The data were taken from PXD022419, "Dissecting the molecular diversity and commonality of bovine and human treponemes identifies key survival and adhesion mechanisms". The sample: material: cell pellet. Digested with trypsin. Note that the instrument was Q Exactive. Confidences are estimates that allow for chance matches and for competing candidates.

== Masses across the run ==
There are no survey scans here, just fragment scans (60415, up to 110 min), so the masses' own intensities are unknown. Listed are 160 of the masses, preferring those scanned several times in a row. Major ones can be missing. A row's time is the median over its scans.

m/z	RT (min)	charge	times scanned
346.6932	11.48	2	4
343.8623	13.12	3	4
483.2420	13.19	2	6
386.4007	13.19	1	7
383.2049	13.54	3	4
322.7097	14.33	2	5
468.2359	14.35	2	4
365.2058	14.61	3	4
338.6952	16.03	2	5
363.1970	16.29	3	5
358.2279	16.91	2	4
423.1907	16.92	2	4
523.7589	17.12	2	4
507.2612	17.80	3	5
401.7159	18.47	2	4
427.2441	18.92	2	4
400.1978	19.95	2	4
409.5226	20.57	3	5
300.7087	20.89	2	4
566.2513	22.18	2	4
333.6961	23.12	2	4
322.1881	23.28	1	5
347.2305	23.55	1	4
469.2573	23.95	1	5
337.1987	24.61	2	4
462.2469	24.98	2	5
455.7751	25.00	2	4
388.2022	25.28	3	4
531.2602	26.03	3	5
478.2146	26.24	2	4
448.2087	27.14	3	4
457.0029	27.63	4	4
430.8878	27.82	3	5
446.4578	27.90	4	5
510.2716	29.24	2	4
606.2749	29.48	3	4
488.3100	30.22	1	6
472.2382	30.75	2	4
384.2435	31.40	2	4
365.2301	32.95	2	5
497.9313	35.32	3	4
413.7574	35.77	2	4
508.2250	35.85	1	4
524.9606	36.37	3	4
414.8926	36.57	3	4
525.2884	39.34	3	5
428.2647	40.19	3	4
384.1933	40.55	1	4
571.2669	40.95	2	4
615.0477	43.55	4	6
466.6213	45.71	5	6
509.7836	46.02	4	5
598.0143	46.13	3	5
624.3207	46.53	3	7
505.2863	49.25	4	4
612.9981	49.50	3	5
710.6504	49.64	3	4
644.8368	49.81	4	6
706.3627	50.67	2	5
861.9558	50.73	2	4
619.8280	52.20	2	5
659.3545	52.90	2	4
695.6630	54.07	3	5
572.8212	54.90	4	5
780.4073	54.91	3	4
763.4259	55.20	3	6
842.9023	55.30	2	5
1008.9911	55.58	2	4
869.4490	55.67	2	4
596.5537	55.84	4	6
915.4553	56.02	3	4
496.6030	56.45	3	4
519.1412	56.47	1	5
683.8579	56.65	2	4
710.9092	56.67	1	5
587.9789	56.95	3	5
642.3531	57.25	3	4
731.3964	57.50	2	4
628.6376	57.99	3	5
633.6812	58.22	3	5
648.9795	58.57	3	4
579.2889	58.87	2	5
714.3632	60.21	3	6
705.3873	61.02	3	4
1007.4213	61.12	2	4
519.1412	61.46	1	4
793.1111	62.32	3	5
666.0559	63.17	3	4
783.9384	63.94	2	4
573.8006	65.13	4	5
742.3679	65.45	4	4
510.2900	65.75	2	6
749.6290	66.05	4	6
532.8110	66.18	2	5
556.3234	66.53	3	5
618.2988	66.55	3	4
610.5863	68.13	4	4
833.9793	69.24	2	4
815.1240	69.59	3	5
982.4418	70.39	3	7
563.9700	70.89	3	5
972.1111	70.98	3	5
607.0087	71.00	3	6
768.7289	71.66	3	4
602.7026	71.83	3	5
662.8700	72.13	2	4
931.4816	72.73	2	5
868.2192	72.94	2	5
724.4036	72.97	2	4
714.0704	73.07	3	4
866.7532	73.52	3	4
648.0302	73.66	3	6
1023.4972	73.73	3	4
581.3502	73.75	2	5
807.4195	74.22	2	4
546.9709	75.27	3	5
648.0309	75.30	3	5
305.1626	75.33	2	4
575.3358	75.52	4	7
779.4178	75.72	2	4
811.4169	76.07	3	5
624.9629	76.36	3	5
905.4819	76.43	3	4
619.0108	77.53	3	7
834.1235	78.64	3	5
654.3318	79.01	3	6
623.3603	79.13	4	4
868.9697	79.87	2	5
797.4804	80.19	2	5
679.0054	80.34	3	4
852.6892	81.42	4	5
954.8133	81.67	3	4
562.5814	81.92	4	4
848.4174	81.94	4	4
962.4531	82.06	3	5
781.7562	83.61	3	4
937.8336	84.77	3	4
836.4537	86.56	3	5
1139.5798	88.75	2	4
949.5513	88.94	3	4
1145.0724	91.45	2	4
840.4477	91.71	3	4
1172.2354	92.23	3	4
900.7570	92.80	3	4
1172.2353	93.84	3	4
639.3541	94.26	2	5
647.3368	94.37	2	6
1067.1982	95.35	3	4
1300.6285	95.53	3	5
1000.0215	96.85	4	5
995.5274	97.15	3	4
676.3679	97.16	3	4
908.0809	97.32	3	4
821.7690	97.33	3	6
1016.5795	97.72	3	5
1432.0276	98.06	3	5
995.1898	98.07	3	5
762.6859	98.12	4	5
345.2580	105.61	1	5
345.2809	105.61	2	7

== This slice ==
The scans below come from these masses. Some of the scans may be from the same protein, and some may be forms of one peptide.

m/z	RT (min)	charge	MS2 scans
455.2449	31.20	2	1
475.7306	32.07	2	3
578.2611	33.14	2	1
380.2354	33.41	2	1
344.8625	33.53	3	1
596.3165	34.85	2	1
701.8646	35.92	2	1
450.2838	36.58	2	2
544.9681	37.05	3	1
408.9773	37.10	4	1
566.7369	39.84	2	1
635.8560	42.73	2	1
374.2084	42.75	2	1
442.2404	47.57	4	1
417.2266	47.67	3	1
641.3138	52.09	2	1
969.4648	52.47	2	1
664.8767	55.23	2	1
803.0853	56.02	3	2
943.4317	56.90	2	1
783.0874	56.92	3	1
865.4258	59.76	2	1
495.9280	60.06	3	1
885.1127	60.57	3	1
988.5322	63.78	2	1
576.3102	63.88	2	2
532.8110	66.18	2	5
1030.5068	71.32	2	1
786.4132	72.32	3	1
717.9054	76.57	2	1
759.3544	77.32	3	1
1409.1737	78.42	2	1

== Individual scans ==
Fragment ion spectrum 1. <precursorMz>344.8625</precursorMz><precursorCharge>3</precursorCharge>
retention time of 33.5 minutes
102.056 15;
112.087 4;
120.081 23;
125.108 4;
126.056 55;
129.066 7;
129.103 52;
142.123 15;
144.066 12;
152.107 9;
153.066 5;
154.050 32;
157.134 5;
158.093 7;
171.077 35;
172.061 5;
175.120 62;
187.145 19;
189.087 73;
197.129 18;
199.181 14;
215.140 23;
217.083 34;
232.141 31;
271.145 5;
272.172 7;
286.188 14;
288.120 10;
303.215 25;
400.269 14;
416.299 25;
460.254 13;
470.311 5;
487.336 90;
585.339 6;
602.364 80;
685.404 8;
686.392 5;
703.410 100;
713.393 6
Peak identities: Imm-E at 102.056 | Imm-R-NH3 at 112.087 | y1-NH3 at 158.093 | y1 at 175.120 | int LT-CO at 187.145 | a2 at 189.087 | int LT-H2O at 197.129 | int LT at 215.140 | b2 at 217.083 | y2-NH3 at 286.188 | int TDA at 288.120 | y2 at 303.215 | y3 at 416.299 | y4-NH3 at 470.311 | y4 at 487.336 | y5-NH3 at 585.339 | y5 at 602.364 | y6-H2O at 685.404 | y6 at 703.410
Ranked matches:
- SELTDALKR: 0.99
From: Beta sliding clamp (dnaN, A0A0B7GV75, Treponema phagedenis)

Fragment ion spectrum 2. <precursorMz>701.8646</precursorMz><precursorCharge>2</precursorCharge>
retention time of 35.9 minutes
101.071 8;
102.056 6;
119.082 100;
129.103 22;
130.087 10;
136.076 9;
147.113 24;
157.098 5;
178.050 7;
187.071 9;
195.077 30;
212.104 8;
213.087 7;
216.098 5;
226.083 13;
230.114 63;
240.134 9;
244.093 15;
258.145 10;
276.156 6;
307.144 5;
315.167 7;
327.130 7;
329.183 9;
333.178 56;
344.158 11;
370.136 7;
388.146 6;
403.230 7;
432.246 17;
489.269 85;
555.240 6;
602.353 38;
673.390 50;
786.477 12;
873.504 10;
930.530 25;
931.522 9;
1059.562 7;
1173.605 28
Peak identities: Imm-Q at 101.071 | Imm-E at 102.056 | y1-H2O at 129.103 | y1-NH3 at 130.087 | y1 at 147.113 | int GV at 157.098 | int EG at 187.071 | b2-H2O at 212.104 | b2-NH3 at 213.087 | int NE-CO at 216.098 | int NE-H2O at 226.083 | b2 at 230.114 | int NE at 244.093 | y2-H2O at 258.145 | y2 at 276.156 | y3-H2O at 315.167 | b3-NH3 at 327.130 | int GSIA at 329.183 | y3 at 333.178 | b3 at 344.158 | int NEGS at 388.146 | y4 at 432.246 | y5 at 489.269 | y6 at 602.353 | y7 at 673.390 | y8 at 786.477 | y9 at 873.504 | y10 at 930.530 | y11 at 1059.562 | y12 at 1173.605
Ranked matches:
- TQNEGSIAIGVGEK: 0.99
From: Beta sliding clamp (dnaN, A0A0B7GV75, Treponema phagedenis)

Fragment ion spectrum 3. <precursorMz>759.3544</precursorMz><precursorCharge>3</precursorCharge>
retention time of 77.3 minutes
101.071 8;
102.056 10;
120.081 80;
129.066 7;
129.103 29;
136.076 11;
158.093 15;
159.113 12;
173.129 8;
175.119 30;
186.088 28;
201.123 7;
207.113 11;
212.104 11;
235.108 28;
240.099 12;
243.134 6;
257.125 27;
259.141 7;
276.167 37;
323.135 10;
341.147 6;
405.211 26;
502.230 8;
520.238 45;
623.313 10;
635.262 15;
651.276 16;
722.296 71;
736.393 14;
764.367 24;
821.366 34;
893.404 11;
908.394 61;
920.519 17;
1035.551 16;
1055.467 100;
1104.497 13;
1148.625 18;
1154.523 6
Peak identities: Imm-Q at 101.071 | Imm-E at 102.056 | Imm-F at 120.081 | y1-NH3 at 158.093 | int TV-CO at 173.129 | y1 at 175.119 | int TV at 201.123 | a2 at 235.108 | int IE at 243.134 | y2-NH3 at 259.141 | y2 at 276.167 | y3 at 405.211 | b4-H2O at 502.230 | b4 at 520.238 | y5 at 635.262 | b5 at 651.276 | y6 at 722.296 | b6 at 764.367 | y7 at 821.366 | b7 at 893.404 | y8 at 908.394 | y9 at 1055.467 | b9-H2O at 1104.497 | y10 at 1154.523
Ranked matches:
- DFKEMIEQTVFSVSDDETR: 0.99
From: Beta sliding clamp (dnaN, A0A0B7GV75, Treponema phagedenis)
Probable co-eluting peptide: NAALLDALIGVYER, charge 2, m/z 759.42; its peaks: b2 at 186.088 | b3 at 257.125 | y5 at 623.313 | y8 at 920.519 | y9 at 1035.551

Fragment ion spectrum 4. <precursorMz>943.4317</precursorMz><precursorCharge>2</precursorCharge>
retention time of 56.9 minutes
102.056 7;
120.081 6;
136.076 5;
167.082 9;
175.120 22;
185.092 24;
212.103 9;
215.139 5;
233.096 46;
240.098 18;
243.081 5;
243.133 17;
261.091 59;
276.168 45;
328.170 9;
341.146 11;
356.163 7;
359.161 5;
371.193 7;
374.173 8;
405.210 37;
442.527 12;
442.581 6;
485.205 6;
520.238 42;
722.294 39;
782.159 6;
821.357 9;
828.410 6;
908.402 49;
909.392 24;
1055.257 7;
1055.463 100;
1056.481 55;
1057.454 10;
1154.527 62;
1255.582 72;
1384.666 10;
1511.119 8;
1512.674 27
Relative to scan 3, this peptide measures about 390.19 Da lighter. Shared peaks include that scan's y1, y2, y3, y6, y7, y8, y9 and y10. Moved by the same mass: scan 3's b5 to 261.091 (b2 here), b6 to 374.173 (b3 here).
Peak identities: a1 at 102.056 | Imm-F at 120.081 | y1 at 175.120 | int IE-CO at 215.139 | a2 at 233.096 | b2-H2O at 243.081 | int IE at 243.133 | b2 at 261.091 | y2 at 276.168 | b3-H2O at 356.163 | int IEQ at 371.193 | b3 at 374.173 | y3 at 405.210 | b4-H2O at 485.205 | y4 at 520.238 | y6 at 722.294 | y7 at 821.357 | y8 at 908.402 | y9 at 1055.463 | y10 at 1154.527 | y11 at 1255.582 | y13 at 1512.674
Ranked matches:
- EMIEQTVFSVSDDETR: 0.99
From: Beta sliding clamp (dnaN, A0A0B7GV75, Treponema phagedenis)

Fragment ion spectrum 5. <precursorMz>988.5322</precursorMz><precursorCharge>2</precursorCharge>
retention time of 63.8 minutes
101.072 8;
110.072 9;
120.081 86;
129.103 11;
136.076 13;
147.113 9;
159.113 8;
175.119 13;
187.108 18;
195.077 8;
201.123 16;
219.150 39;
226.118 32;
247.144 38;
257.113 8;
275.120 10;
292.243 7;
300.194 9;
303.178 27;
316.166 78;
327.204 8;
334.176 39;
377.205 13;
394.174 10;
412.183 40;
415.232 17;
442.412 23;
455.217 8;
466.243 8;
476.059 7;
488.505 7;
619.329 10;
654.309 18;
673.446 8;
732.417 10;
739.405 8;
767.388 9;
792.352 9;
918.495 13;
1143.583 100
Peak identities: Imm-Q at 101.072 | Imm-F at 120.081 | y1-H2O at 129.103 | y1 at 147.113 | int VS-CO at 159.113 | int VS at 187.108 | int IS at 201.123 | a2 at 219.150 | int PQ at 226.118 | b2 at 247.144 | int SVI at 300.194 | b3-H2O at 316.166 | b3 at 334.176 | y3 at 377.205 | int PQGE at 412.183 | b4-H2O at 415.232 | y5 at 619.329 | int PQGEIE at 654.309 | y6 at 732.417 | y8 at 918.495 | y10 at 1143.583
Ranked matches:
- FVSVISSLPQGEIEITEK: 0.90
From: Beta sliding clamp (dnaN, A0A0B7GV75, Treponema phagedenis)

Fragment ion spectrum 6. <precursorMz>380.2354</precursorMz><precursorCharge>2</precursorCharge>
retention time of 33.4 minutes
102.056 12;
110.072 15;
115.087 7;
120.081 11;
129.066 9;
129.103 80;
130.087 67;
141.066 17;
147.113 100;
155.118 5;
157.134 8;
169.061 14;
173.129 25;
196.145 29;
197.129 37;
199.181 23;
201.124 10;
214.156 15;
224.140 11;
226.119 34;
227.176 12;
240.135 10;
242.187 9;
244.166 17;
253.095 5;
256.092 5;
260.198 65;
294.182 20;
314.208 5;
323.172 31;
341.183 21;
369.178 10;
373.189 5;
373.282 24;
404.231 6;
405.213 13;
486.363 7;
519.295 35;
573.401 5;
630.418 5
Peak identities: a1 at 102.056 | y1-H2O at 129.103 | y1-NH3 at 130.087 | y1 at 147.113 | b2-H2O at 169.061 | y2-H2O at 242.187 | b3-H2O at 256.092 | y2 at 260.198 | int SLI at 314.208 | b4-H2O at 369.178 | y3 at 373.282 | y4 at 486.363 | y5 at 573.401 | y6 at 630.418
Ranked matches:
- EGSLILK: 0.98
From: Beta sliding clamp (dnaN, A0A0B7GV75, Treponema phagedenis)

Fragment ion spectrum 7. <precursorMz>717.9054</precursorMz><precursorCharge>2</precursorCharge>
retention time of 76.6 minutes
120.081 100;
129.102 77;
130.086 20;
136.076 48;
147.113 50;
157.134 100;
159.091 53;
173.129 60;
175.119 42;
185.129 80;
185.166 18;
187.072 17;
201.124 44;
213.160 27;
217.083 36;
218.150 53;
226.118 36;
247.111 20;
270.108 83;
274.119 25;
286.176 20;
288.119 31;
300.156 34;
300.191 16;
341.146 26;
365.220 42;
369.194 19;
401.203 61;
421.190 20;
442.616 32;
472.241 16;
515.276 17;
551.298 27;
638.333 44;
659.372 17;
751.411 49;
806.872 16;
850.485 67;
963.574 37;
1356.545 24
Peak identities: Imm-F at 120.081 | y1-H2O at 129.102 | y1-NH3 at 130.086 | y1 at 147.113 | a2 at 157.134 | Imm-W at 159.091 | b2 at 185.129 | int LV-CO at 185.166 | int AD at 187.072 | y2-NH3 at 201.124 | int LV at 213.160 | int DT at 217.083 | y2 at 218.150 | int ADT-H2O at 270.108 | int SW at 274.119 | int TAL at 286.176 | int ADT at 288.119 | b3 at 300.156 | int VLS at 300.191 | y3 at 365.220 | b4 at 401.203 | int SWF at 421.190 | b5 at 472.241 | y4 at 551.298 | y5 at 638.333 | y6 at 751.411 | y7 at 850.485 | y8 at 963.574
Ranked matches:
- IADTALVLSWFAK: 0.99
From: Radical SAM domain protein (TPHV1_50093, A0A0B7GWE4, Treponema phagedenis)

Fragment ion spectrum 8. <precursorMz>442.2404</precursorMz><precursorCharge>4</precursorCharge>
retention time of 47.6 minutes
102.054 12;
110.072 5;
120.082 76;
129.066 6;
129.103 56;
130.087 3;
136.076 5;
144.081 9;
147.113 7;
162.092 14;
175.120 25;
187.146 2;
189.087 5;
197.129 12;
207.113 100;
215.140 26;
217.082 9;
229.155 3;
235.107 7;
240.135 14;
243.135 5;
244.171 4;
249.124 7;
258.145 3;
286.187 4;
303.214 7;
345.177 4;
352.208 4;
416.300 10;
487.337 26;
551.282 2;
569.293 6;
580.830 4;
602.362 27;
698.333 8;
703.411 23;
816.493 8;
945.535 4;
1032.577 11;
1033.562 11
Compared with scan 1, this peptide measures about 733.37 Da heavier. The peaks in common include scan 1's y1, y2, y3, y4, y5 and y6.
Peak identities: Imm-E at 102.054 | Imm-F at 120.082 | y1 at 175.120 | int LT-CO at 187.146 | int SE-CO at 189.087 | int LT-H2O at 197.129 | a2 at 207.113 | int LT at 215.140 | int SE at 217.082 | b2 at 235.107 | int EK-H2O at 240.135 | int EI at 243.135 | y4^2 at 244.171 | int EK at 258.145 | y2-NH3 at 286.187 | y2 at 303.214 | int EKS at 345.177 | y6^2 at 352.208 | y3 at 416.300 | y4 at 487.337 | y10^2 at 580.830 | y5 at 602.362 | y6 at 703.411 | y7 at 816.493 | y8 at 945.535 | y9 at 1032.577
Ranked matches:
- SFEIEKSELTDALKR: 0.99
From: Beta sliding clamp (dnaN, A0A0B7GV75, Treponema phagedenis)

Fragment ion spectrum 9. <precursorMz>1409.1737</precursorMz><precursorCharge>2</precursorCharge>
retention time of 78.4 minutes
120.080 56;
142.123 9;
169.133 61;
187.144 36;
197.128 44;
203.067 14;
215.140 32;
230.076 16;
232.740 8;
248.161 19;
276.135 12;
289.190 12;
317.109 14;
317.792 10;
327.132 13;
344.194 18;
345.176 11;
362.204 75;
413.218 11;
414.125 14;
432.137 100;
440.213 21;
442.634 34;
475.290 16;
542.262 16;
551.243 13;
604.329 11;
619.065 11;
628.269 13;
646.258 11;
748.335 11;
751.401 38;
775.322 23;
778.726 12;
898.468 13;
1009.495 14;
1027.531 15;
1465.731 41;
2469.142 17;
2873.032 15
Peak identities: Imm-F at 120.080 | a2 at 187.144 | b2-H2O at 197.128 | int SD at 203.067 | b2 at 215.140 | int DN at 230.076 | y2 at 248.161 | int QF at 276.135 | int SDN at 317.109 | int PDN at 327.132 | y3-H2O at 344.194 | y3-NH3 at 345.176 | y3 at 362.204 | int SDND at 432.137 | int PDNI at 440.213 | y4 at 475.290 | y5 at 604.329 | y6 at 751.401 | b7-H2O at 775.322 | y7 at 898.468 | y8-NH3 at 1009.495 | y12 at 1465.731
Ranked matches:
- TISDNDFPVFSEPDNIQFFEINTK: 0.90
From: Beta sliding clamp (dnaN, A0A0B7GV75, Treponema phagedenis)

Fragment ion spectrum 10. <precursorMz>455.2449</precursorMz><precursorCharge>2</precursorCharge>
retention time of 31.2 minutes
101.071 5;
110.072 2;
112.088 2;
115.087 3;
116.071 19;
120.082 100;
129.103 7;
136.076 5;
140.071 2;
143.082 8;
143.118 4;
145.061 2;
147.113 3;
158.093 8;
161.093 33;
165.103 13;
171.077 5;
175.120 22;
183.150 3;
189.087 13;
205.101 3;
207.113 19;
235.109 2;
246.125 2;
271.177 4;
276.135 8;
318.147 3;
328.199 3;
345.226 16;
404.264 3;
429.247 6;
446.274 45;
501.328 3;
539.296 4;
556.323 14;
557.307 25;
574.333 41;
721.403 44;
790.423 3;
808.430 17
Peak identities: Imm-Q at 101.071 | Imm-R-NH3 at 112.088 | Imm-F at 120.082 | y1-NH3 at 158.093 | a2 at 161.093 | b2-H2O at 171.077 | y1 at 175.120 | b2 at 189.087 | int SF-CO at 207.113 | int SF at 235.109 | y2-NH3 at 271.177 | int FQ at 276.135 | b3-H2O at 318.147 | y3-NH3 at 328.199 | y3 at 345.226 | y4-NH3 at 429.247 | y4 at 446.274 | y5-H2O at 556.323 | y5-NH3 at 557.307 | y5 at 574.333 | y6 at 721.403 | y7-H2O at 790.423 | y7 at 808.430
Ranked matches:
- TSFQTGLR: 0.99
From: phosphoserine phosphatase (FUT82_13585, A0AAE6M7N2, Treponema phagedenis)

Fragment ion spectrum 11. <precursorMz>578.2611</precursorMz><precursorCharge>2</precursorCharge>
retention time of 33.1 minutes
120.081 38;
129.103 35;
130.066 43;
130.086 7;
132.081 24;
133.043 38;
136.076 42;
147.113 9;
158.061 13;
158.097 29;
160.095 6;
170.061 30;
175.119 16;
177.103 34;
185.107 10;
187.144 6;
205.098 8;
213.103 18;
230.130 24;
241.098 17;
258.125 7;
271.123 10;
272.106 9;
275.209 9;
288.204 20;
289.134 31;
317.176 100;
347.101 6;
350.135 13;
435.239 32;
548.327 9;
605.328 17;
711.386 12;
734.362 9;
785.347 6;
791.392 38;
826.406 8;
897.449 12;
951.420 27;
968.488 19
Peak identities: Imm-F at 120.081 | Imm-C(cam) at 133.043 | y1 at 175.119 | a2 at 177.103 | b2 at 205.098 | y2 at 288.204 | int C(+57.02)GE at 347.101 | y5 at 605.328 | y6 at 734.362 | y7 at 791.392 | y8 at 951.420
Ranked matches:
- GFC(+57.02)GETSELR: 0.99
From: Radical SAM domain protein (TPHV1_50093, A0A0B7GWE4, Treponema phagedenis)
Probable co-eluting peptide: WAADYIC(+57.02)KK, charge 2, m/z 577.79; its peaks: y1 at 147.113 | b2 at 258.125 | y2 at 275.209 | y3 at 435.239 | y4 at 548.327 | y5 at 711.386 | y7 at 897.449 | y8 at 968.488

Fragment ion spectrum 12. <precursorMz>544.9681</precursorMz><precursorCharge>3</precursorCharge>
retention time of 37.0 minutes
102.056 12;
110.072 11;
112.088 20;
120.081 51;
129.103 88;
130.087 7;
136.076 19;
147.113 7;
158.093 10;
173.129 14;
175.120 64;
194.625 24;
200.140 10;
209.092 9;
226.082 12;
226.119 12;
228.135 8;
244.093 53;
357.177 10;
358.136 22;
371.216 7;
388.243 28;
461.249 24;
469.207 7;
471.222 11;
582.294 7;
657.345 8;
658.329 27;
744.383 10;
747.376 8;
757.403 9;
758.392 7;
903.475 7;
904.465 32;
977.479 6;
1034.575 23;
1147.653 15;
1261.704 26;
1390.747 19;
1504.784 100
Peak identities: Imm-E at 102.056 | Imm-R-NH3 at 112.088 | Imm-F at 120.081 | y1-NH3 at 158.093 | y1 at 175.120 | y3^2 at 194.625 | int NL-CO at 200.140 | int NE-H2O at 226.082 | b2-NH3 at 226.119 | int NL at 228.135 | int NE at 244.093 | int ENL at 357.177 | int NEN at 358.136 | y3-NH3 at 371.216 | y3 at 388.243 | y8^2 at 461.249 | b4-NH3 at 469.207 | int NENL at 471.222 | b5-NH3 at 582.294 | y6-H2O at 657.345 | y6-NH3 at 658.329 | y13-NH3^2 at 744.383 | y7-NH3 at 757.403 | y8-H2O at 903.475 | y8-NH3 at 904.465 | y9 at 1034.575 | y10 at 1147.653 | y11 at 1261.704 | y12 at 1390.747 | y13 at 1504.784
Ranked matches:
- KNENLIFVATDGRR: 0.99
From: Beta sliding clamp (dnaN, A0A0B7GV75, Treponema phagedenis)

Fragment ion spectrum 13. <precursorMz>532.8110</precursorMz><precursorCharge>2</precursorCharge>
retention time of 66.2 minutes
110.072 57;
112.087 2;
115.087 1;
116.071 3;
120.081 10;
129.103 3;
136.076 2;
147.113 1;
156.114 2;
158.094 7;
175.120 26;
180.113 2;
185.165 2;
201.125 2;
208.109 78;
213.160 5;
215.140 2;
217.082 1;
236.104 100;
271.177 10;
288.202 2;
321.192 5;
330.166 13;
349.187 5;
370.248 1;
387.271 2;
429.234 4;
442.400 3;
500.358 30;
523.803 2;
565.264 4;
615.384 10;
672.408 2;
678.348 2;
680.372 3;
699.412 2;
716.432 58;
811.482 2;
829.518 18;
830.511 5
Peak identities: Imm-R-NH3 at 112.087 | Imm-F at 120.081 | y1-NH3 at 158.094 | y1 at 175.120 | y3-NH3 at 370.248 | y3 at 387.271 | y4 at 500.358 | parent-H2O^2 at 523.803 | b5 at 565.264 | y5 at 615.384 | b6 at 678.348
Ranked matches:
- SSKFDLIVR: 0.95
From: Ribosomal RNA small subunit methyltransferase E (HNP76_002366, A0A7W8GAR3, Treponema ruminis)

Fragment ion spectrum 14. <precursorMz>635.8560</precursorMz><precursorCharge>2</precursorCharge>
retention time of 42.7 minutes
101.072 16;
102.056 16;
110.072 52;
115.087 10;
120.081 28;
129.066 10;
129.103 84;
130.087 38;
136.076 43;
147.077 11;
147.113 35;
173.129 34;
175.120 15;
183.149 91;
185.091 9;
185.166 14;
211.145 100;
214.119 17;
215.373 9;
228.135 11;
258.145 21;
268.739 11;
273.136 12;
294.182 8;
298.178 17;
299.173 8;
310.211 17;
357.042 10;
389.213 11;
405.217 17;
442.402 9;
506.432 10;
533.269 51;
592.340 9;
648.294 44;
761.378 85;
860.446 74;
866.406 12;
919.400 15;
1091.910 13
Peak identities: Imm-Q at 101.072 | y1-H2O at 129.103 | y1-NH3 at 130.087 | y1 at 147.113 | a2 at 173.129 | y2-NH3 at 258.145 | b3 at 298.178 | int PLV at 310.211 | y3 at 389.213 | y5 at 533.269 | y6 at 648.294 | y7 at 761.378 | y8 at 860.446
Ranked matches:
- ISPLVLDGSNQK: 0.99
From: Radical SAM domain protein (TPHV1_50093, A0A0B7GWE4, Treponema phagedenis)

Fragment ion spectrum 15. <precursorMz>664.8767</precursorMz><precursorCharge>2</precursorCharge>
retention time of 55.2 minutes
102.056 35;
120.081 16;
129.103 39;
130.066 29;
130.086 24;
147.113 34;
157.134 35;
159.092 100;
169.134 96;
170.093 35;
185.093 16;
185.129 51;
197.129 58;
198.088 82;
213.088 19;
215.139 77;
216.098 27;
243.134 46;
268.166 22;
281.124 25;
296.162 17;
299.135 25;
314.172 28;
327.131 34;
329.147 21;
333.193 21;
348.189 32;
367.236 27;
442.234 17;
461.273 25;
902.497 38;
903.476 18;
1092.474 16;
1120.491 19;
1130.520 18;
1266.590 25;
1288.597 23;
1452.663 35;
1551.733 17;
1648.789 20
Peak identities: a1 at 102.056 | y1-H2O at 129.103 | y1-NH3 at 130.086 | y1 at 147.113 | a2 at 215.139 | b2 at 243.134 | b3-H2O at 296.162 | b3 at 314.172 | int AQE at 329.147 | y3 at 348.189 | int IAQE at 442.234 | y4 at 461.273 | y8 at 902.497
Ranked matches:
- ELAIAQEIISNK: 0.99
From: Beta sliding clamp (dnaN, A0A0B7GV75, Treponema phagedenis)
Probable co-eluting peptide: GGTEPVADFTDRNNWWK, charge 3, m/z 664.98; its peaks: b3 at 216.098 | y2 at 333.193 | y11 at 1452.663 | y12 at 1551.733 | y13 at 1648.789

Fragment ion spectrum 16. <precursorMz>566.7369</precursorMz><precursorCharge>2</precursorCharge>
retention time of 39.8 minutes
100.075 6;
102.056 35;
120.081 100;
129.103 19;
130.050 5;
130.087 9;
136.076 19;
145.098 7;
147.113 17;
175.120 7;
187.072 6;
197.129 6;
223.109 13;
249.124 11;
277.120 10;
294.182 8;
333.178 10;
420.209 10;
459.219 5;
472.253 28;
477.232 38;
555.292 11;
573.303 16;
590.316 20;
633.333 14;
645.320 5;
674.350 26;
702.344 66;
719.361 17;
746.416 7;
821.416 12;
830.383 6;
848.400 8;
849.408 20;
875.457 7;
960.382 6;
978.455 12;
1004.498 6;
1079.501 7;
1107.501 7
Peak identities: Imm-E at 102.056 | Imm-F at 120.081 | y1-H2O at 129.103 | y1-NH3 at 130.087 | a2 at 145.098 | y1 at 147.113 | y2 at 294.182 | y7 at 960.382
Ranked matches:
- ATDEFC(+57.02)DFK: 0.90
From: phosphoserine phosphatase (FUT82_13585, A0AAE6M7N2, Treponema phagedenis)
Probable co-eluting peptide: RLSDTEFEEIGSGEK, charge 3, m/z 566.28; its peaks: y3 at 333.178 | y4 at 420.209 | b4 at 472.253 | y5 at 477.232 | b5 at 573.303 | y6 at 590.316 | b6 at 702.344 | y7 at 719.361 | y8 at 848.400 | b7 at 849.408 | b8 at 978.455 | b9 at 1107.501

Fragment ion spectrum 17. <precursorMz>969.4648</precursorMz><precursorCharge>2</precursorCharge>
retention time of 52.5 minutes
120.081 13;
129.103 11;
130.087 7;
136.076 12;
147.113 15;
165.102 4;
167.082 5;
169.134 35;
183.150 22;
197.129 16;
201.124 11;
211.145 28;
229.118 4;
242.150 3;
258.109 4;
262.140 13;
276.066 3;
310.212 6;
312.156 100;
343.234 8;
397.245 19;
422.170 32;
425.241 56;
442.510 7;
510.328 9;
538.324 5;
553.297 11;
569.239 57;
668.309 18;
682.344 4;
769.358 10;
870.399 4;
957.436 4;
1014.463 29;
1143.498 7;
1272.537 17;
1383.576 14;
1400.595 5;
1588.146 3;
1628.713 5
Peak identities: Imm-F at 120.081 | y1-H2O at 129.103 | y1-NH3 at 130.087 | y1 at 147.113 | int PV-CO at 169.134 | a2 at 183.150 | int PV at 197.129 | int TV at 201.124 | b2 at 211.145 | int DI at 229.118 | int IQ at 242.150 | int QE at 258.109 | y2 at 262.140 | int C(+57.02)D at 276.066 | b3 at 310.212 | int PVD at 312.156 | a4 at 397.245 | y3 at 422.170 | b4 at 425.241 | a5 at 510.328 | b5 at 538.324 | int PVDIQ at 553.297 | y4 at 569.239 | y5 at 668.309 | int PVDIQE at 682.344 | y6 at 769.358 | y7 at 870.399 | y8 at 957.436 | y9 at 1014.463 | y10 at 1143.498 | y11 at 1272.537 | y12-NH3 at 1383.576 | y12 at 1400.595 | y14 at 1628.713
Ranked matches:
- IPVDIQEEGSTTVFC(+57.02)DK: 0.99
From: Beta sliding clamp (dnaN, A0A0B7GV75, Treponema phagedenis)

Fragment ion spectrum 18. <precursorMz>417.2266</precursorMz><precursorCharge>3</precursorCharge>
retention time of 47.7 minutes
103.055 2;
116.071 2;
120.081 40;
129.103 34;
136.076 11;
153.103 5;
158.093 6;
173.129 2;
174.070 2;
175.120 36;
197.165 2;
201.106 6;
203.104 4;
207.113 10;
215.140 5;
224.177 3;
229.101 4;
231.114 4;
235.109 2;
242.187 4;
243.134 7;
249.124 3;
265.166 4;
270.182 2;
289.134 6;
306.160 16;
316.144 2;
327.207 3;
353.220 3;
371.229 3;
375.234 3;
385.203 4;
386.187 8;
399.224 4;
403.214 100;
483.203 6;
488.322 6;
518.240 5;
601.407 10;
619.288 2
Peak identities: Imm-F at 120.081 | y1-NH3 at 158.093 | y1 at 175.120 | int PM-CO at 201.106 | int IE-CO at 215.140 | b2-H2O at 224.177 | int PM at 229.101 | int FT-H2O at 231.114 | b2 at 242.187 | int IE at 243.134 | int FT at 249.124 | y2-NH3 at 289.134 | y2 at 306.160 | int KIE-H2O at 353.220 | int KIE at 371.229 | y3-H2O at 385.203 | y3-NH3 at 386.187 | y3 at 403.214 | y4 at 518.240 | y5 at 619.288
Ranked matches:
- IKIEFTDPMR: 0.95
From: Beta sliding clamp (dnaN, A0A0B7GV75, Treponema phagedenis)

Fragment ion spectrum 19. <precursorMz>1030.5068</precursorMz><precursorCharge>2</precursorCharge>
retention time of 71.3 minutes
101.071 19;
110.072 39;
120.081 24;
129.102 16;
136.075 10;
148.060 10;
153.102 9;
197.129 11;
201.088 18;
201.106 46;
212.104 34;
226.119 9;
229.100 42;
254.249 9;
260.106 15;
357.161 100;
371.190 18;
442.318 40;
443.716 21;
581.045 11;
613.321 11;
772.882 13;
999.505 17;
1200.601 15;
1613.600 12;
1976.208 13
Peak identities: Imm-Q at 101.071 | Imm-H at 110.072 | Imm-F at 120.081 | y1 at 148.060 | b2 at 201.088 | y3-H2O at 371.190
Ranked matches:
- AEPNKDFFHIIMPMQIE: 0.60
From: Beta sliding clamp (dnaN, A0A0B7GV75, Treponema phagedenis), if the peptide is right

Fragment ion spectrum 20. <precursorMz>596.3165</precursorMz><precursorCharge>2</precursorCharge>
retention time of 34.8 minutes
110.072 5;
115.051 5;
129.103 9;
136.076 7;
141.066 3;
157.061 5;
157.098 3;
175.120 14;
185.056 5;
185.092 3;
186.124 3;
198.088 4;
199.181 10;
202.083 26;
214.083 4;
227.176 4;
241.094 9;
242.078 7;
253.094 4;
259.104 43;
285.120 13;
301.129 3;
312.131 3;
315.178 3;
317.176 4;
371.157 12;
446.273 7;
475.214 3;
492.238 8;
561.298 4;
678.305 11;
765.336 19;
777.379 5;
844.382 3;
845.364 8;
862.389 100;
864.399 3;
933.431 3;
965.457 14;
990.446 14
Peak identities: y1 at 175.120 | a2 at 199.181 | b2 at 227.176 | y4 at 446.273 | y5 at 561.298 | y7 at 777.379 | y8 at 864.399 | y9 at 965.457
Ranked matches:
- LLTSSEDSALR: 0.90
From: Radical SAM domain protein (TPHV1_50093, A0A0B7GWE4, Treponema phagedenis)
Probable co-eluting peptide: SNGAPSGEWMR, charge 2, m/z 596.27; its peaks: b2 at 202.083 | b3 at 259.104 | y3 at 492.238 | y5 at 678.305 | y6 at 765.336 | y7 at 862.389 | y8 at 933.431 | y9 at 990.446

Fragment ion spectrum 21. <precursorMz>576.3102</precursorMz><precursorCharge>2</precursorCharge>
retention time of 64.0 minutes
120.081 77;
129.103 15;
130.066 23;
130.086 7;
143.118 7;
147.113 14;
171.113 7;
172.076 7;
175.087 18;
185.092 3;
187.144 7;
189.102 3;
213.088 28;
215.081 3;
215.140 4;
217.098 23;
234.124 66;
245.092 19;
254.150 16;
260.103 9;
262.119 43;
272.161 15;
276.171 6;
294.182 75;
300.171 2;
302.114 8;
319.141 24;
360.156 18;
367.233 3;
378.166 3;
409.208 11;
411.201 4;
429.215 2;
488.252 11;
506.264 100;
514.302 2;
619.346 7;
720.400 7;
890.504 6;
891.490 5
Peak identities: Imm-F at 120.081 | y1-H2O at 129.103 | y1-NH3 at 130.086 | int GI-CO at 143.118 | y1 at 147.113 | int GI at 171.113 | int PD-CO at 185.092 | int IT-CO at 187.144 | int PD at 213.088 | int IT at 215.140 | a2 at 234.124 | b2-NH3 at 245.092 | int GIT-H2O at 254.150 | b2 at 262.119 | int GIT at 272.161 | y2-H2O at 276.171 | y2 at 294.182 | b3-NH3 at 302.114 | b3 at 319.141 | int PDF at 360.156 | y3 at 409.208 | y4-H2O at 488.252 | y4 at 506.264 | y5 at 619.346 | y6 at 720.400 | y8 at 890.504
Ranked matches:
- NFGITIPDFK: 0.99
From: Beta sliding clamp (dnaN, A0A0B7GV75, Treponema phagedenis)

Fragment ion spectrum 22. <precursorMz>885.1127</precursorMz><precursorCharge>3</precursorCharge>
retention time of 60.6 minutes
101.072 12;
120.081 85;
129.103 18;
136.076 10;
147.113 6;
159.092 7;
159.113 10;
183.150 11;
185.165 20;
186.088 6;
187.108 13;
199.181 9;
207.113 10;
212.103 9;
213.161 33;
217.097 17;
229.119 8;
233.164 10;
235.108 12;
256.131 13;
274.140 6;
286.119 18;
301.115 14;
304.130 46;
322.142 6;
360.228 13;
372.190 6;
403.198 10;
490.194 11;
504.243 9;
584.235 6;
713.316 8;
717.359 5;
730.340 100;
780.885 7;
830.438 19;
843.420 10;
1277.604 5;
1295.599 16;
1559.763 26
Peak identities: Imm-Q at 101.072 | Imm-F at 120.081 | y1-H2O at 129.103 | Imm-Y at 136.076 | y1 at 147.113 | int SV-CO at 159.113 | int VL-CO at 185.165 | int GQ at 186.088 | int SV at 187.108 | a2 at 207.113 | int PN at 212.103 | int VL at 213.161 | b2-H2O at 217.097 | int ID at 229.119 | b2 at 235.108 | int SSV-H2O at 256.131 | int SSV at 274.140 | int DGQ at 301.115 | b3-H2O at 304.130 | b3 at 322.142 | y3-H2O at 372.190 | b4-H2O at 403.198 | int PNYD at 490.194 | y4 at 504.243 | int PENQD at 584.235 | y6-NH3 at 713.316 | int PNYDKV at 717.359 | y6 at 730.340 | y7 at 843.420 | y13 at 1559.763
Ranked matches:
- FSSVLIDGQFPNYDKVIPENQDK: 0.90
From: Beta sliding clamp (dnaN, A0A0B7GV75, Treponema phagedenis)

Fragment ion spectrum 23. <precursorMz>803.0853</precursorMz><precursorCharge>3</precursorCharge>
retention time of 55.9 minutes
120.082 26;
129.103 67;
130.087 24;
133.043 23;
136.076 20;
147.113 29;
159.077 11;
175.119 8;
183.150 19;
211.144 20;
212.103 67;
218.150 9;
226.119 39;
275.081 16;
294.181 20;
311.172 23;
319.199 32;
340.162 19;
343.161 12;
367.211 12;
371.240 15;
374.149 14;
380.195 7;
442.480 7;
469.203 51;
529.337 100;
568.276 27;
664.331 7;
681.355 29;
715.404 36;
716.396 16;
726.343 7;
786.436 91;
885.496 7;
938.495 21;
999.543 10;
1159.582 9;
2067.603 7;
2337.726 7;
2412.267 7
Peak identities: y1-H2O at 129.103 | y1-NH3 at 130.087 | Imm-C(cam) at 133.043 | y1 at 147.113 | b2 at 159.077 | y2 at 218.150 | int PNV at 311.172 | y3 at 319.199 | int PQN at 340.162 | int NEV at 343.161 | int NVC(+57.02) at 374.149 | int PQNE at 469.203 | y5 at 529.337 | int PQNEV at 568.276 | int PQNEVL at 681.355 | y7 at 715.404 | b7 at 726.343 | y8 at 786.436 | b9 at 938.495 | y10 at 999.543 | y11 at 1159.582
Ranked matches:
- TGVPQNEVLPNVC(+57.02)NVAGEPLTAK: 0.99
From: phosphoserine phosphatase (FUT82_13585, A0AAE6M7N2, Treponema phagedenis)

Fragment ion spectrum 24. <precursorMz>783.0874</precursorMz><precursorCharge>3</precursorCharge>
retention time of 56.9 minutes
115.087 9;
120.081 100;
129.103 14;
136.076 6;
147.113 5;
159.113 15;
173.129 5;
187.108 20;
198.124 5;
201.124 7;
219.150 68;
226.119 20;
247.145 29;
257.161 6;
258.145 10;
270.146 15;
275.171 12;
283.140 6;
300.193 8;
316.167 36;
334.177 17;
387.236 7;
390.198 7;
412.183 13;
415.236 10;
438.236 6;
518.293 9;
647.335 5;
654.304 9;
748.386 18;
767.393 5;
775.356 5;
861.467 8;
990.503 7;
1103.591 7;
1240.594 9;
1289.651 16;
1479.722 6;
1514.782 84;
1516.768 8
Relative to scan 5, this peptide measures about 371.19 Da heavier. The peaks in common include that scan's b2, b3 and y1. Moved by the same mass: scan 5's y3 to 748.386 (y6 here), y5 to 990.503 (y8 here), y6 to 1103.591 (y9 here), y10 to 1514.782 (y13 here).
Peak identities: Imm-F at 120.081 | y1-H2O at 129.103 | y1 at 147.113 | int VS-CO at 159.113 | int IS-CO at 173.129 | int VS at 187.108 | int PQ-CO at 198.124 | int IS at 201.124 | a2 at 219.150 | int PQ at 226.119 | b2 at 247.145 | y2-H2O at 257.161 | y2-NH3 at 258.145 | y2 at 275.171 | int PQG at 283.140 | int SVI at 300.193 | b3-H2O at 316.167 | b3 at 334.177 | y3 at 390.198 | int PQGE at 412.183 | b4-H2O at 415.236 | y4 at 518.293 | y5 at 647.335 | y6 at 748.386 | y7 at 861.467 | y8 at 990.503 | y9 at 1103.591 | y11 at 1289.651 | y13 at 1514.782
Ranked matches:
- FVSVISSLPQGEIEITEKDQK: 0.99
From: Beta sliding clamp (dnaN, A0A0B7GV75, Treponema phagedenis)

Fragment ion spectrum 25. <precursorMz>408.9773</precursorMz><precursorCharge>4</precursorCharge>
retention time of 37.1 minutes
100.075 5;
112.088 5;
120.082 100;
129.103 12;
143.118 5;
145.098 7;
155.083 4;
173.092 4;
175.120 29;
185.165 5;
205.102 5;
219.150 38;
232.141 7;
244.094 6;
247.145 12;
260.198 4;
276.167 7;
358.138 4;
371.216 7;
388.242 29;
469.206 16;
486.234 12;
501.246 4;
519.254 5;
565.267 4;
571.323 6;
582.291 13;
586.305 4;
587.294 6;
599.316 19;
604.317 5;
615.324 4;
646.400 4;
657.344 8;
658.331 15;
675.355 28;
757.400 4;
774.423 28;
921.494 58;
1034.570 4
Same neutral mass as scan 12, at another charge and at about the same time. Recurring here: scan 12's y1, y3 and y9.
Peak identities: Imm-R-NH3 at 112.088 | Imm-F at 120.082 | int AT-CO at 145.098 | int AT-H2O at 155.083 | int AT at 173.092 | y1 at 175.120 | int FV-CO at 219.150 | int NE at 244.094 | int FV at 247.145 | int NEN at 358.138 | y3-NH3 at 371.216 | y3 at 388.242 | b4-NH3 at 469.206 | b4 at 486.234 | a5 at 571.323 | b5-NH3 at 582.291 | y5-H2O at 586.305 | y5-NH3 at 587.294 | b5 at 599.316 | y5 at 604.317 | y6-H2O at 657.344 | y6-NH3 at 658.331 | y6 at 675.355 | y7-NH3 at 757.400 | y7 at 774.423 | y8 at 921.494 | y9 at 1034.570
Ranked matches:
- KNENLIFVATDGRR: 0.99
From: Beta sliding clamp (dnaN, A0A0B7GV75, Treponema phagedenis)

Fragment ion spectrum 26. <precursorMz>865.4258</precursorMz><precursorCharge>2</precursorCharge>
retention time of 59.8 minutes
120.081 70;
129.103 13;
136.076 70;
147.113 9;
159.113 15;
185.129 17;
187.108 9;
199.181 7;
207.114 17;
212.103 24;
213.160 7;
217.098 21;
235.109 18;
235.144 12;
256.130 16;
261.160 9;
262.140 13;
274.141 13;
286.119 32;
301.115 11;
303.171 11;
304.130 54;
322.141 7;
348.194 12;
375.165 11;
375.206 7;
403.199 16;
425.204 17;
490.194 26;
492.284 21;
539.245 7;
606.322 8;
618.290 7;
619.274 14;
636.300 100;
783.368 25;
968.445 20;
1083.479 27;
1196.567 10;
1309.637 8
Relative to scan 22, the neutral mass is about 923.48 Da lighter. Shared peaks include scan 22's b2, b3 and y1.
Peak identities: Imm-F at 120.081 | y1-H2O at 129.103 | Imm-Y at 136.076 | y1 at 147.113 | int SV-CO at 159.113 | int SV at 187.108 | a2 at 207.114 | int PN at 212.103 | int VL at 213.160 | b2-H2O at 217.098 | b2 at 235.109 | int SSV-H2O at 256.130 | y2 at 262.140 | int SSV at 274.141 | int DGQ at 301.115 | b3-H2O at 304.130 | b3 at 322.141 | int PNY at 375.165 | b4-H2O at 403.199 | y3 at 425.204 | int PNYD at 490.194 | y4 at 539.245 | y5-H2O at 618.290 | y5-NH3 at 619.274 | y5 at 636.300 | y6 at 783.368 | y8 at 968.445 | y9 at 1083.479 | y10 at 1196.567 | y11 at 1309.637
Ranked matches:
- FSSVLIDGQFPNYDK: 0.99
From: Beta sliding clamp (dnaN, A0A0B7GV75, Treponema phagedenis)

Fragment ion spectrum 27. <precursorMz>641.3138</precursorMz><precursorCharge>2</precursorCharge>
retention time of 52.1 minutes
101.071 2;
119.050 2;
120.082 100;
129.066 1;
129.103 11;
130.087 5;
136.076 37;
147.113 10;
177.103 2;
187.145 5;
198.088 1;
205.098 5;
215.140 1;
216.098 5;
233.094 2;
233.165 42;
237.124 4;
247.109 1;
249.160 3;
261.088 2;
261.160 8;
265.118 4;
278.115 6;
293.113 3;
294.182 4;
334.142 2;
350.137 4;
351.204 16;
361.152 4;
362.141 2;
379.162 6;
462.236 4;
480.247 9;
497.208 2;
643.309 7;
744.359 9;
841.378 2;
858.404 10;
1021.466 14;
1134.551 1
Peak identities: Imm-F at 120.082 | y1-H2O at 129.103 | y1-NH3 at 130.087 | Imm-Y at 136.076 | y1 at 147.113 | int GF-CO at 177.103 | int NT-H2O at 198.088 | int GF at 205.098 | int NT at 216.098 | a2 at 233.165 | int TY-CO at 237.124 | int TY-H2O at 247.109 | b2 at 261.160 | int TY at 265.118 | int YN at 278.115 | int YE at 293.113 | y2 at 294.182 | int EGF at 334.142 | int YEG at 350.137 | y3 at 351.204 | int YNT-H2O at 361.152 | int YNT at 379.162 | y4-H2O at 462.236 | y4 at 480.247 | int YEGF at 497.208 | y5 at 643.309 | y6 at 744.359 | y7-NH3 at 841.378 | y7 at 858.404 | y8 at 1021.466 | y9 at 1134.551
Ranked matches:
- FLYNTYEGFK: 0.99
From: phosphoserine phosphatase (FUT82_13585, A0AAE6M7N2, Treponema phagedenis)

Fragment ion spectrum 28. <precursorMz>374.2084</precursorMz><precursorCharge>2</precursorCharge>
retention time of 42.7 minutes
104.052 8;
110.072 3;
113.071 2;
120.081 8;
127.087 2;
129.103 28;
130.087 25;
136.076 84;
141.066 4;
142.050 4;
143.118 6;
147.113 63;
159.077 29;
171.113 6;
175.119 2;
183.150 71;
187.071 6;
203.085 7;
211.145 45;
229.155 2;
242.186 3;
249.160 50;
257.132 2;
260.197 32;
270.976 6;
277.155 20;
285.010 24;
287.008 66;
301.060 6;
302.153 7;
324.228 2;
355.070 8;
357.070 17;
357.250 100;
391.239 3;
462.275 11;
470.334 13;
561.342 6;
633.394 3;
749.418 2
Peak identities: Imm-M at 104.052 | y1-H2O at 129.103 | y1-NH3 at 130.087 | a2 at 143.118 | y1 at 147.113 | b2 at 171.113 | y2-H2O at 242.186 | y2 at 260.197 | y3 at 391.239 | y4 at 462.275
Ranked matches:
- VADAMIK: 0.50
- DAAVMLK: 0.30
The fragments do not clearly separate these candidates.
From: Two component regulator propeller (SAMN04487977_10626, A0A1H9H2Z3, Treponema bryantii), if the peptide is right

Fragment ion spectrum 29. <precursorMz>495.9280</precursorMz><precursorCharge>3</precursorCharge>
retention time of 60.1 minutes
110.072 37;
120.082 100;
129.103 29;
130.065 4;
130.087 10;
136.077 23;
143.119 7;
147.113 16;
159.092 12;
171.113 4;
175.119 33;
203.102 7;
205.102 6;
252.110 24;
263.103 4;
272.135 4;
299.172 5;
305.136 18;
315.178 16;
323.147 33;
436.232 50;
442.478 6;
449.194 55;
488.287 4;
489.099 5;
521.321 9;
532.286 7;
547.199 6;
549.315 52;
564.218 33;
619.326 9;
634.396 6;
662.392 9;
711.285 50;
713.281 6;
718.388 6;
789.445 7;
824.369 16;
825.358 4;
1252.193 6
Peak identities: Imm-H at 110.072 | Imm-F at 120.082 | y1 at 175.119 | b2 at 252.110 | int FD at 263.103 | y2-NH3 at 272.135 | int NAL at 299.172 | b3-H2O at 305.136 | b3 at 323.147 | b4 at 436.232 | y3 at 449.194 | a5 at 521.321 | b5-NH3 at 532.286 | y4-NH3 at 547.199 | b5 at 549.315 | y4 at 564.218 | b6 at 662.392 | y5 at 711.285 | y6 at 824.369
Ranked matches:
- HNALLLIFDC(+57.02)NR: 0.99
From: phosphoserine phosphatase (FUT82_13585, A0AAE6M7N2, Treponema phagedenis)

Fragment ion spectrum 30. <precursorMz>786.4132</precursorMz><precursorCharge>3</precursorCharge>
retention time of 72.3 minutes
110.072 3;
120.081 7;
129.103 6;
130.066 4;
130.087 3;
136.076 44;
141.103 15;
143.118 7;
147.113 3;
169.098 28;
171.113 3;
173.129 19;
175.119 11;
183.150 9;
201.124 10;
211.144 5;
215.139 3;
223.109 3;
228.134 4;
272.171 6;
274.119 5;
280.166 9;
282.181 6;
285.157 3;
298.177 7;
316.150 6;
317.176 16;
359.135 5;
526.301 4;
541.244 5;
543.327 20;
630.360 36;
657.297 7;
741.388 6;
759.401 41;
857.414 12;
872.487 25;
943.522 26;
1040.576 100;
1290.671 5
Peak identities: Imm-Y at 136.076 | int AP-CO at 141.103 | int GL-CO at 143.118 | int AP at 169.098 | int GL at 171.113 | a2 at 173.129 | y1 at 175.119 | int PI-CO at 183.150 | b2 at 201.124 | int PI at 211.144 | int LN at 228.134 | y5^2 at 272.171 | int PIS-H2O at 280.166 | int API at 282.181 | int GLN at 285.157 | int PIS at 298.177 | b3 at 316.150 | int DWG at 359.135 | y5-NH3 at 526.301 | b5-H2O at 541.244 | y5 at 543.327 | y6 at 630.360 | y7-H2O at 741.388 | y7 at 759.401 | b8 at 857.414 | y8 at 872.487 | y9 at 943.522 | y10 at 1040.576 | y12 at 1290.671
Ranked matches:
- SIDWGLNAPISYPAIESPASLR: 0.99
From: phosphoserine phosphatase (FUT82_13585, A0AAE6M7N2, Treponema phagedenis)

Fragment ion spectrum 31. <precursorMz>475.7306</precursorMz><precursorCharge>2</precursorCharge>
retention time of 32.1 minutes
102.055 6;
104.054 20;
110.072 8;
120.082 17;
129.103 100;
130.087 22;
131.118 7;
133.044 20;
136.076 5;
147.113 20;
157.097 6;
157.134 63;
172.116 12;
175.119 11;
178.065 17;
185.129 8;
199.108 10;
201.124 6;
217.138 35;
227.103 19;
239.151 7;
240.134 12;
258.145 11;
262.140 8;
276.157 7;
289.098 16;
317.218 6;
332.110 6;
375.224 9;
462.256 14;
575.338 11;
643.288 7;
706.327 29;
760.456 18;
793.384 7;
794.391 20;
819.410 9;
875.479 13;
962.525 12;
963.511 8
Peak identities: Imm-E at 102.055 | Imm-M at 104.054 | y1-H2O at 129.103 | y1-NH3 at 130.087 | y1 at 147.113 | a2 at 217.138 | y2 at 262.140 | int SED at 332.110 | y3 at 375.224 | y6 at 706.327 | y7 at 819.410
Ranked matches:
- MLSEDLDK: 0.98
From: phosphoserine phosphatase (FUT82_13585, A0AAE6M7N2, Treponema phagedenis)

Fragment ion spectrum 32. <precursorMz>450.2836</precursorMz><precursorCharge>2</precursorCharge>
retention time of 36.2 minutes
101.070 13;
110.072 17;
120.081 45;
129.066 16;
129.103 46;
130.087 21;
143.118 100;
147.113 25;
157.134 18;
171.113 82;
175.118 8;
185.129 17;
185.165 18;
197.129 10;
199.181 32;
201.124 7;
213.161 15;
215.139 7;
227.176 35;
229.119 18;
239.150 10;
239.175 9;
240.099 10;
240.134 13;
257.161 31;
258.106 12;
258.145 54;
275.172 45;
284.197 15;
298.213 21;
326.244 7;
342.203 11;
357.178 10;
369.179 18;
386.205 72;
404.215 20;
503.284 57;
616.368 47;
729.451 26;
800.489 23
Peak identities: Imm-Q at 101.070 | y1-H2O at 129.103 | y1-NH3 at 130.087 | a2 at 143.118 | y1 at 147.113 | int AL-CO at 157.134 | b2 at 171.113 | int AL at 185.129 | int LV-CO at 185.165 | int LL-CO at 199.181 | int VE-CO at 201.124 | int LV at 213.161 | int LL at 227.176 | int VE at 229.119 | y2-H2O at 257.161 | y2-NH3 at 258.145 | y2 at 275.172 | b3 at 284.197 | int ALL at 298.213 | int LLV at 326.244 | int LVE at 342.203 | int VEQ at 357.178 | y3-H2O at 386.205 | y3 at 404.215 | y4 at 503.284 | y5 at 616.368 | y6 at 729.451 | y7 at 800.489
Ranked matches:
- VALLVEQK: 0.99
From: Beta sliding clamp (dnaN, A0A0B7GV75, Treponema phagedenis)

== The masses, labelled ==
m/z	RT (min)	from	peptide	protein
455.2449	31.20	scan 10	TSFQTGLR	phosphoserine phosphatase (A0AAE6M7N2)
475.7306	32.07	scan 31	MLSEDLDK	phosphoserine phosphatase (A0AAE6M7N2)
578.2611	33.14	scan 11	GFC(+57.02)GETSELR	Radical SAM domain protein (A0A0B7GWE4)
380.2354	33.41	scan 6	EGSLILK	dnaN
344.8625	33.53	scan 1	SELTDALKR	dnaN
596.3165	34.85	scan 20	LLTSSEDSALR	Radical SAM domain protein (A0A0B7GWE4)
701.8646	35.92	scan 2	TQNEGSIAIGVGEK	dnaN
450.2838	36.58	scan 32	VALLVEQK	dnaN
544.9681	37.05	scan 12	KNENLIFVATDGRR	dnaN
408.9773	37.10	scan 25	KNENLIFVATDGRR	dnaN
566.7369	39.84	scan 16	ATDEFC(+57.02)DFK	phosphoserine phosphatase (A0AAE6M7N2)
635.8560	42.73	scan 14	ISPLVLDGSNQK	Radical SAM domain protein (A0A0B7GWE4)
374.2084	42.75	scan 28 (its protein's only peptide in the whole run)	VADAMIK (uncertain)	Two component regulator propeller (A0A1H9H2Z3), if the peptide is right (rests on one peptide)
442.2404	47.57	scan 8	SFEIEKSELTDALKR	dnaN
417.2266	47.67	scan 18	IKIEFTDPMR	dnaN
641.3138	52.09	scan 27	FLYNTYEGFK	phosphoserine phosphatase (A0AAE6M7N2)
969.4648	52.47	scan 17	IPVDIQEEGSTTVFC(+57.02)DK	dnaN
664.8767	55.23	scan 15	ELAIAQEIISNK	dnaN
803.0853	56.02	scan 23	TGVPQNEVLPNVC(+57.02)NVAGEPLTAK	phosphoserine phosphatase (A0AAE6M7N2)
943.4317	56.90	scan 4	EMIEQTVFSVSDDETR	dnaN
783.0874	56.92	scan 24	FVSVISSLPQGEIEITEKDQK	dnaN
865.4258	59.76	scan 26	FSSVLIDGQFPNYDK	dnaN
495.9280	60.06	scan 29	HNALLLIFDC(+57.02)NR	phosphoserine phosphatase (A0AAE6M7N2)
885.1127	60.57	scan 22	FSSVLIDGQFPNYDKVIPENQDK	dnaN
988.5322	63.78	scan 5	FVSVISSLPQGEIEITEK	dnaN
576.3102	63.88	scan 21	NFGITIPDFK	dnaN
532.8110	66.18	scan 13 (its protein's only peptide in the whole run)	SSKFDLIVR	Ribosomal RNA small subunit methyltransferase E (A0A7W8GAR3) (rests on one peptide)
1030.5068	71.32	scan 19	AEPNKDFFHIIMPMQIE (uncertain)	dnaN, if the peptide is right
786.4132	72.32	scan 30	SIDWGLNAPISYPAIESPASLR	phosphoserine phosphatase (A0AAE6M7N2)
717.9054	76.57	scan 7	IADTALVLSWFAK	Radical SAM domain protein (A0A0B7GWE4)
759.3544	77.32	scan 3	DFKEMIEQTVFSVSDDETR	dnaN
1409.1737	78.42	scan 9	TISDNDFPVFSEPDNIQFFEINTK	dnaN

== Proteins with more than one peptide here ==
- Scans 1, 2, 3, 4, 5, 6, 8, 9, 12, 15, 17, 18, 21, 22, 24, 25, 26 and 32: 17 peptides of Beta sliding clamp (dnaN, A0A0B7GV75, Treponema phagedenis). These scans cover residues 13-24, 39-45, 57-94, 110-152, 163-176, 183-192, 208-221, 232-277 and 336-345 of its 367 residues. Scan 19 may belong here too.
- Scans 7, 11, 14 and 20: 4 peptides of Radical SAM domain protein (TPHV1_50093, A0A0B7GWE4, Treponema phagedenis). These scans cover residues 28-37, 192-203, 225-237 and 270-280 of its 332 residues.
- Scans 10, 16, 23, 27, 29, 30 and 31: 7 peptides of phosphoserine phosphatase (FUT82_13585, A0AAE6M7N2, Treponema phagedenis). These scans cover residues 73-103, 107-116, 126-134, 172-193, 201-208 and 321-332 of its 365 residues.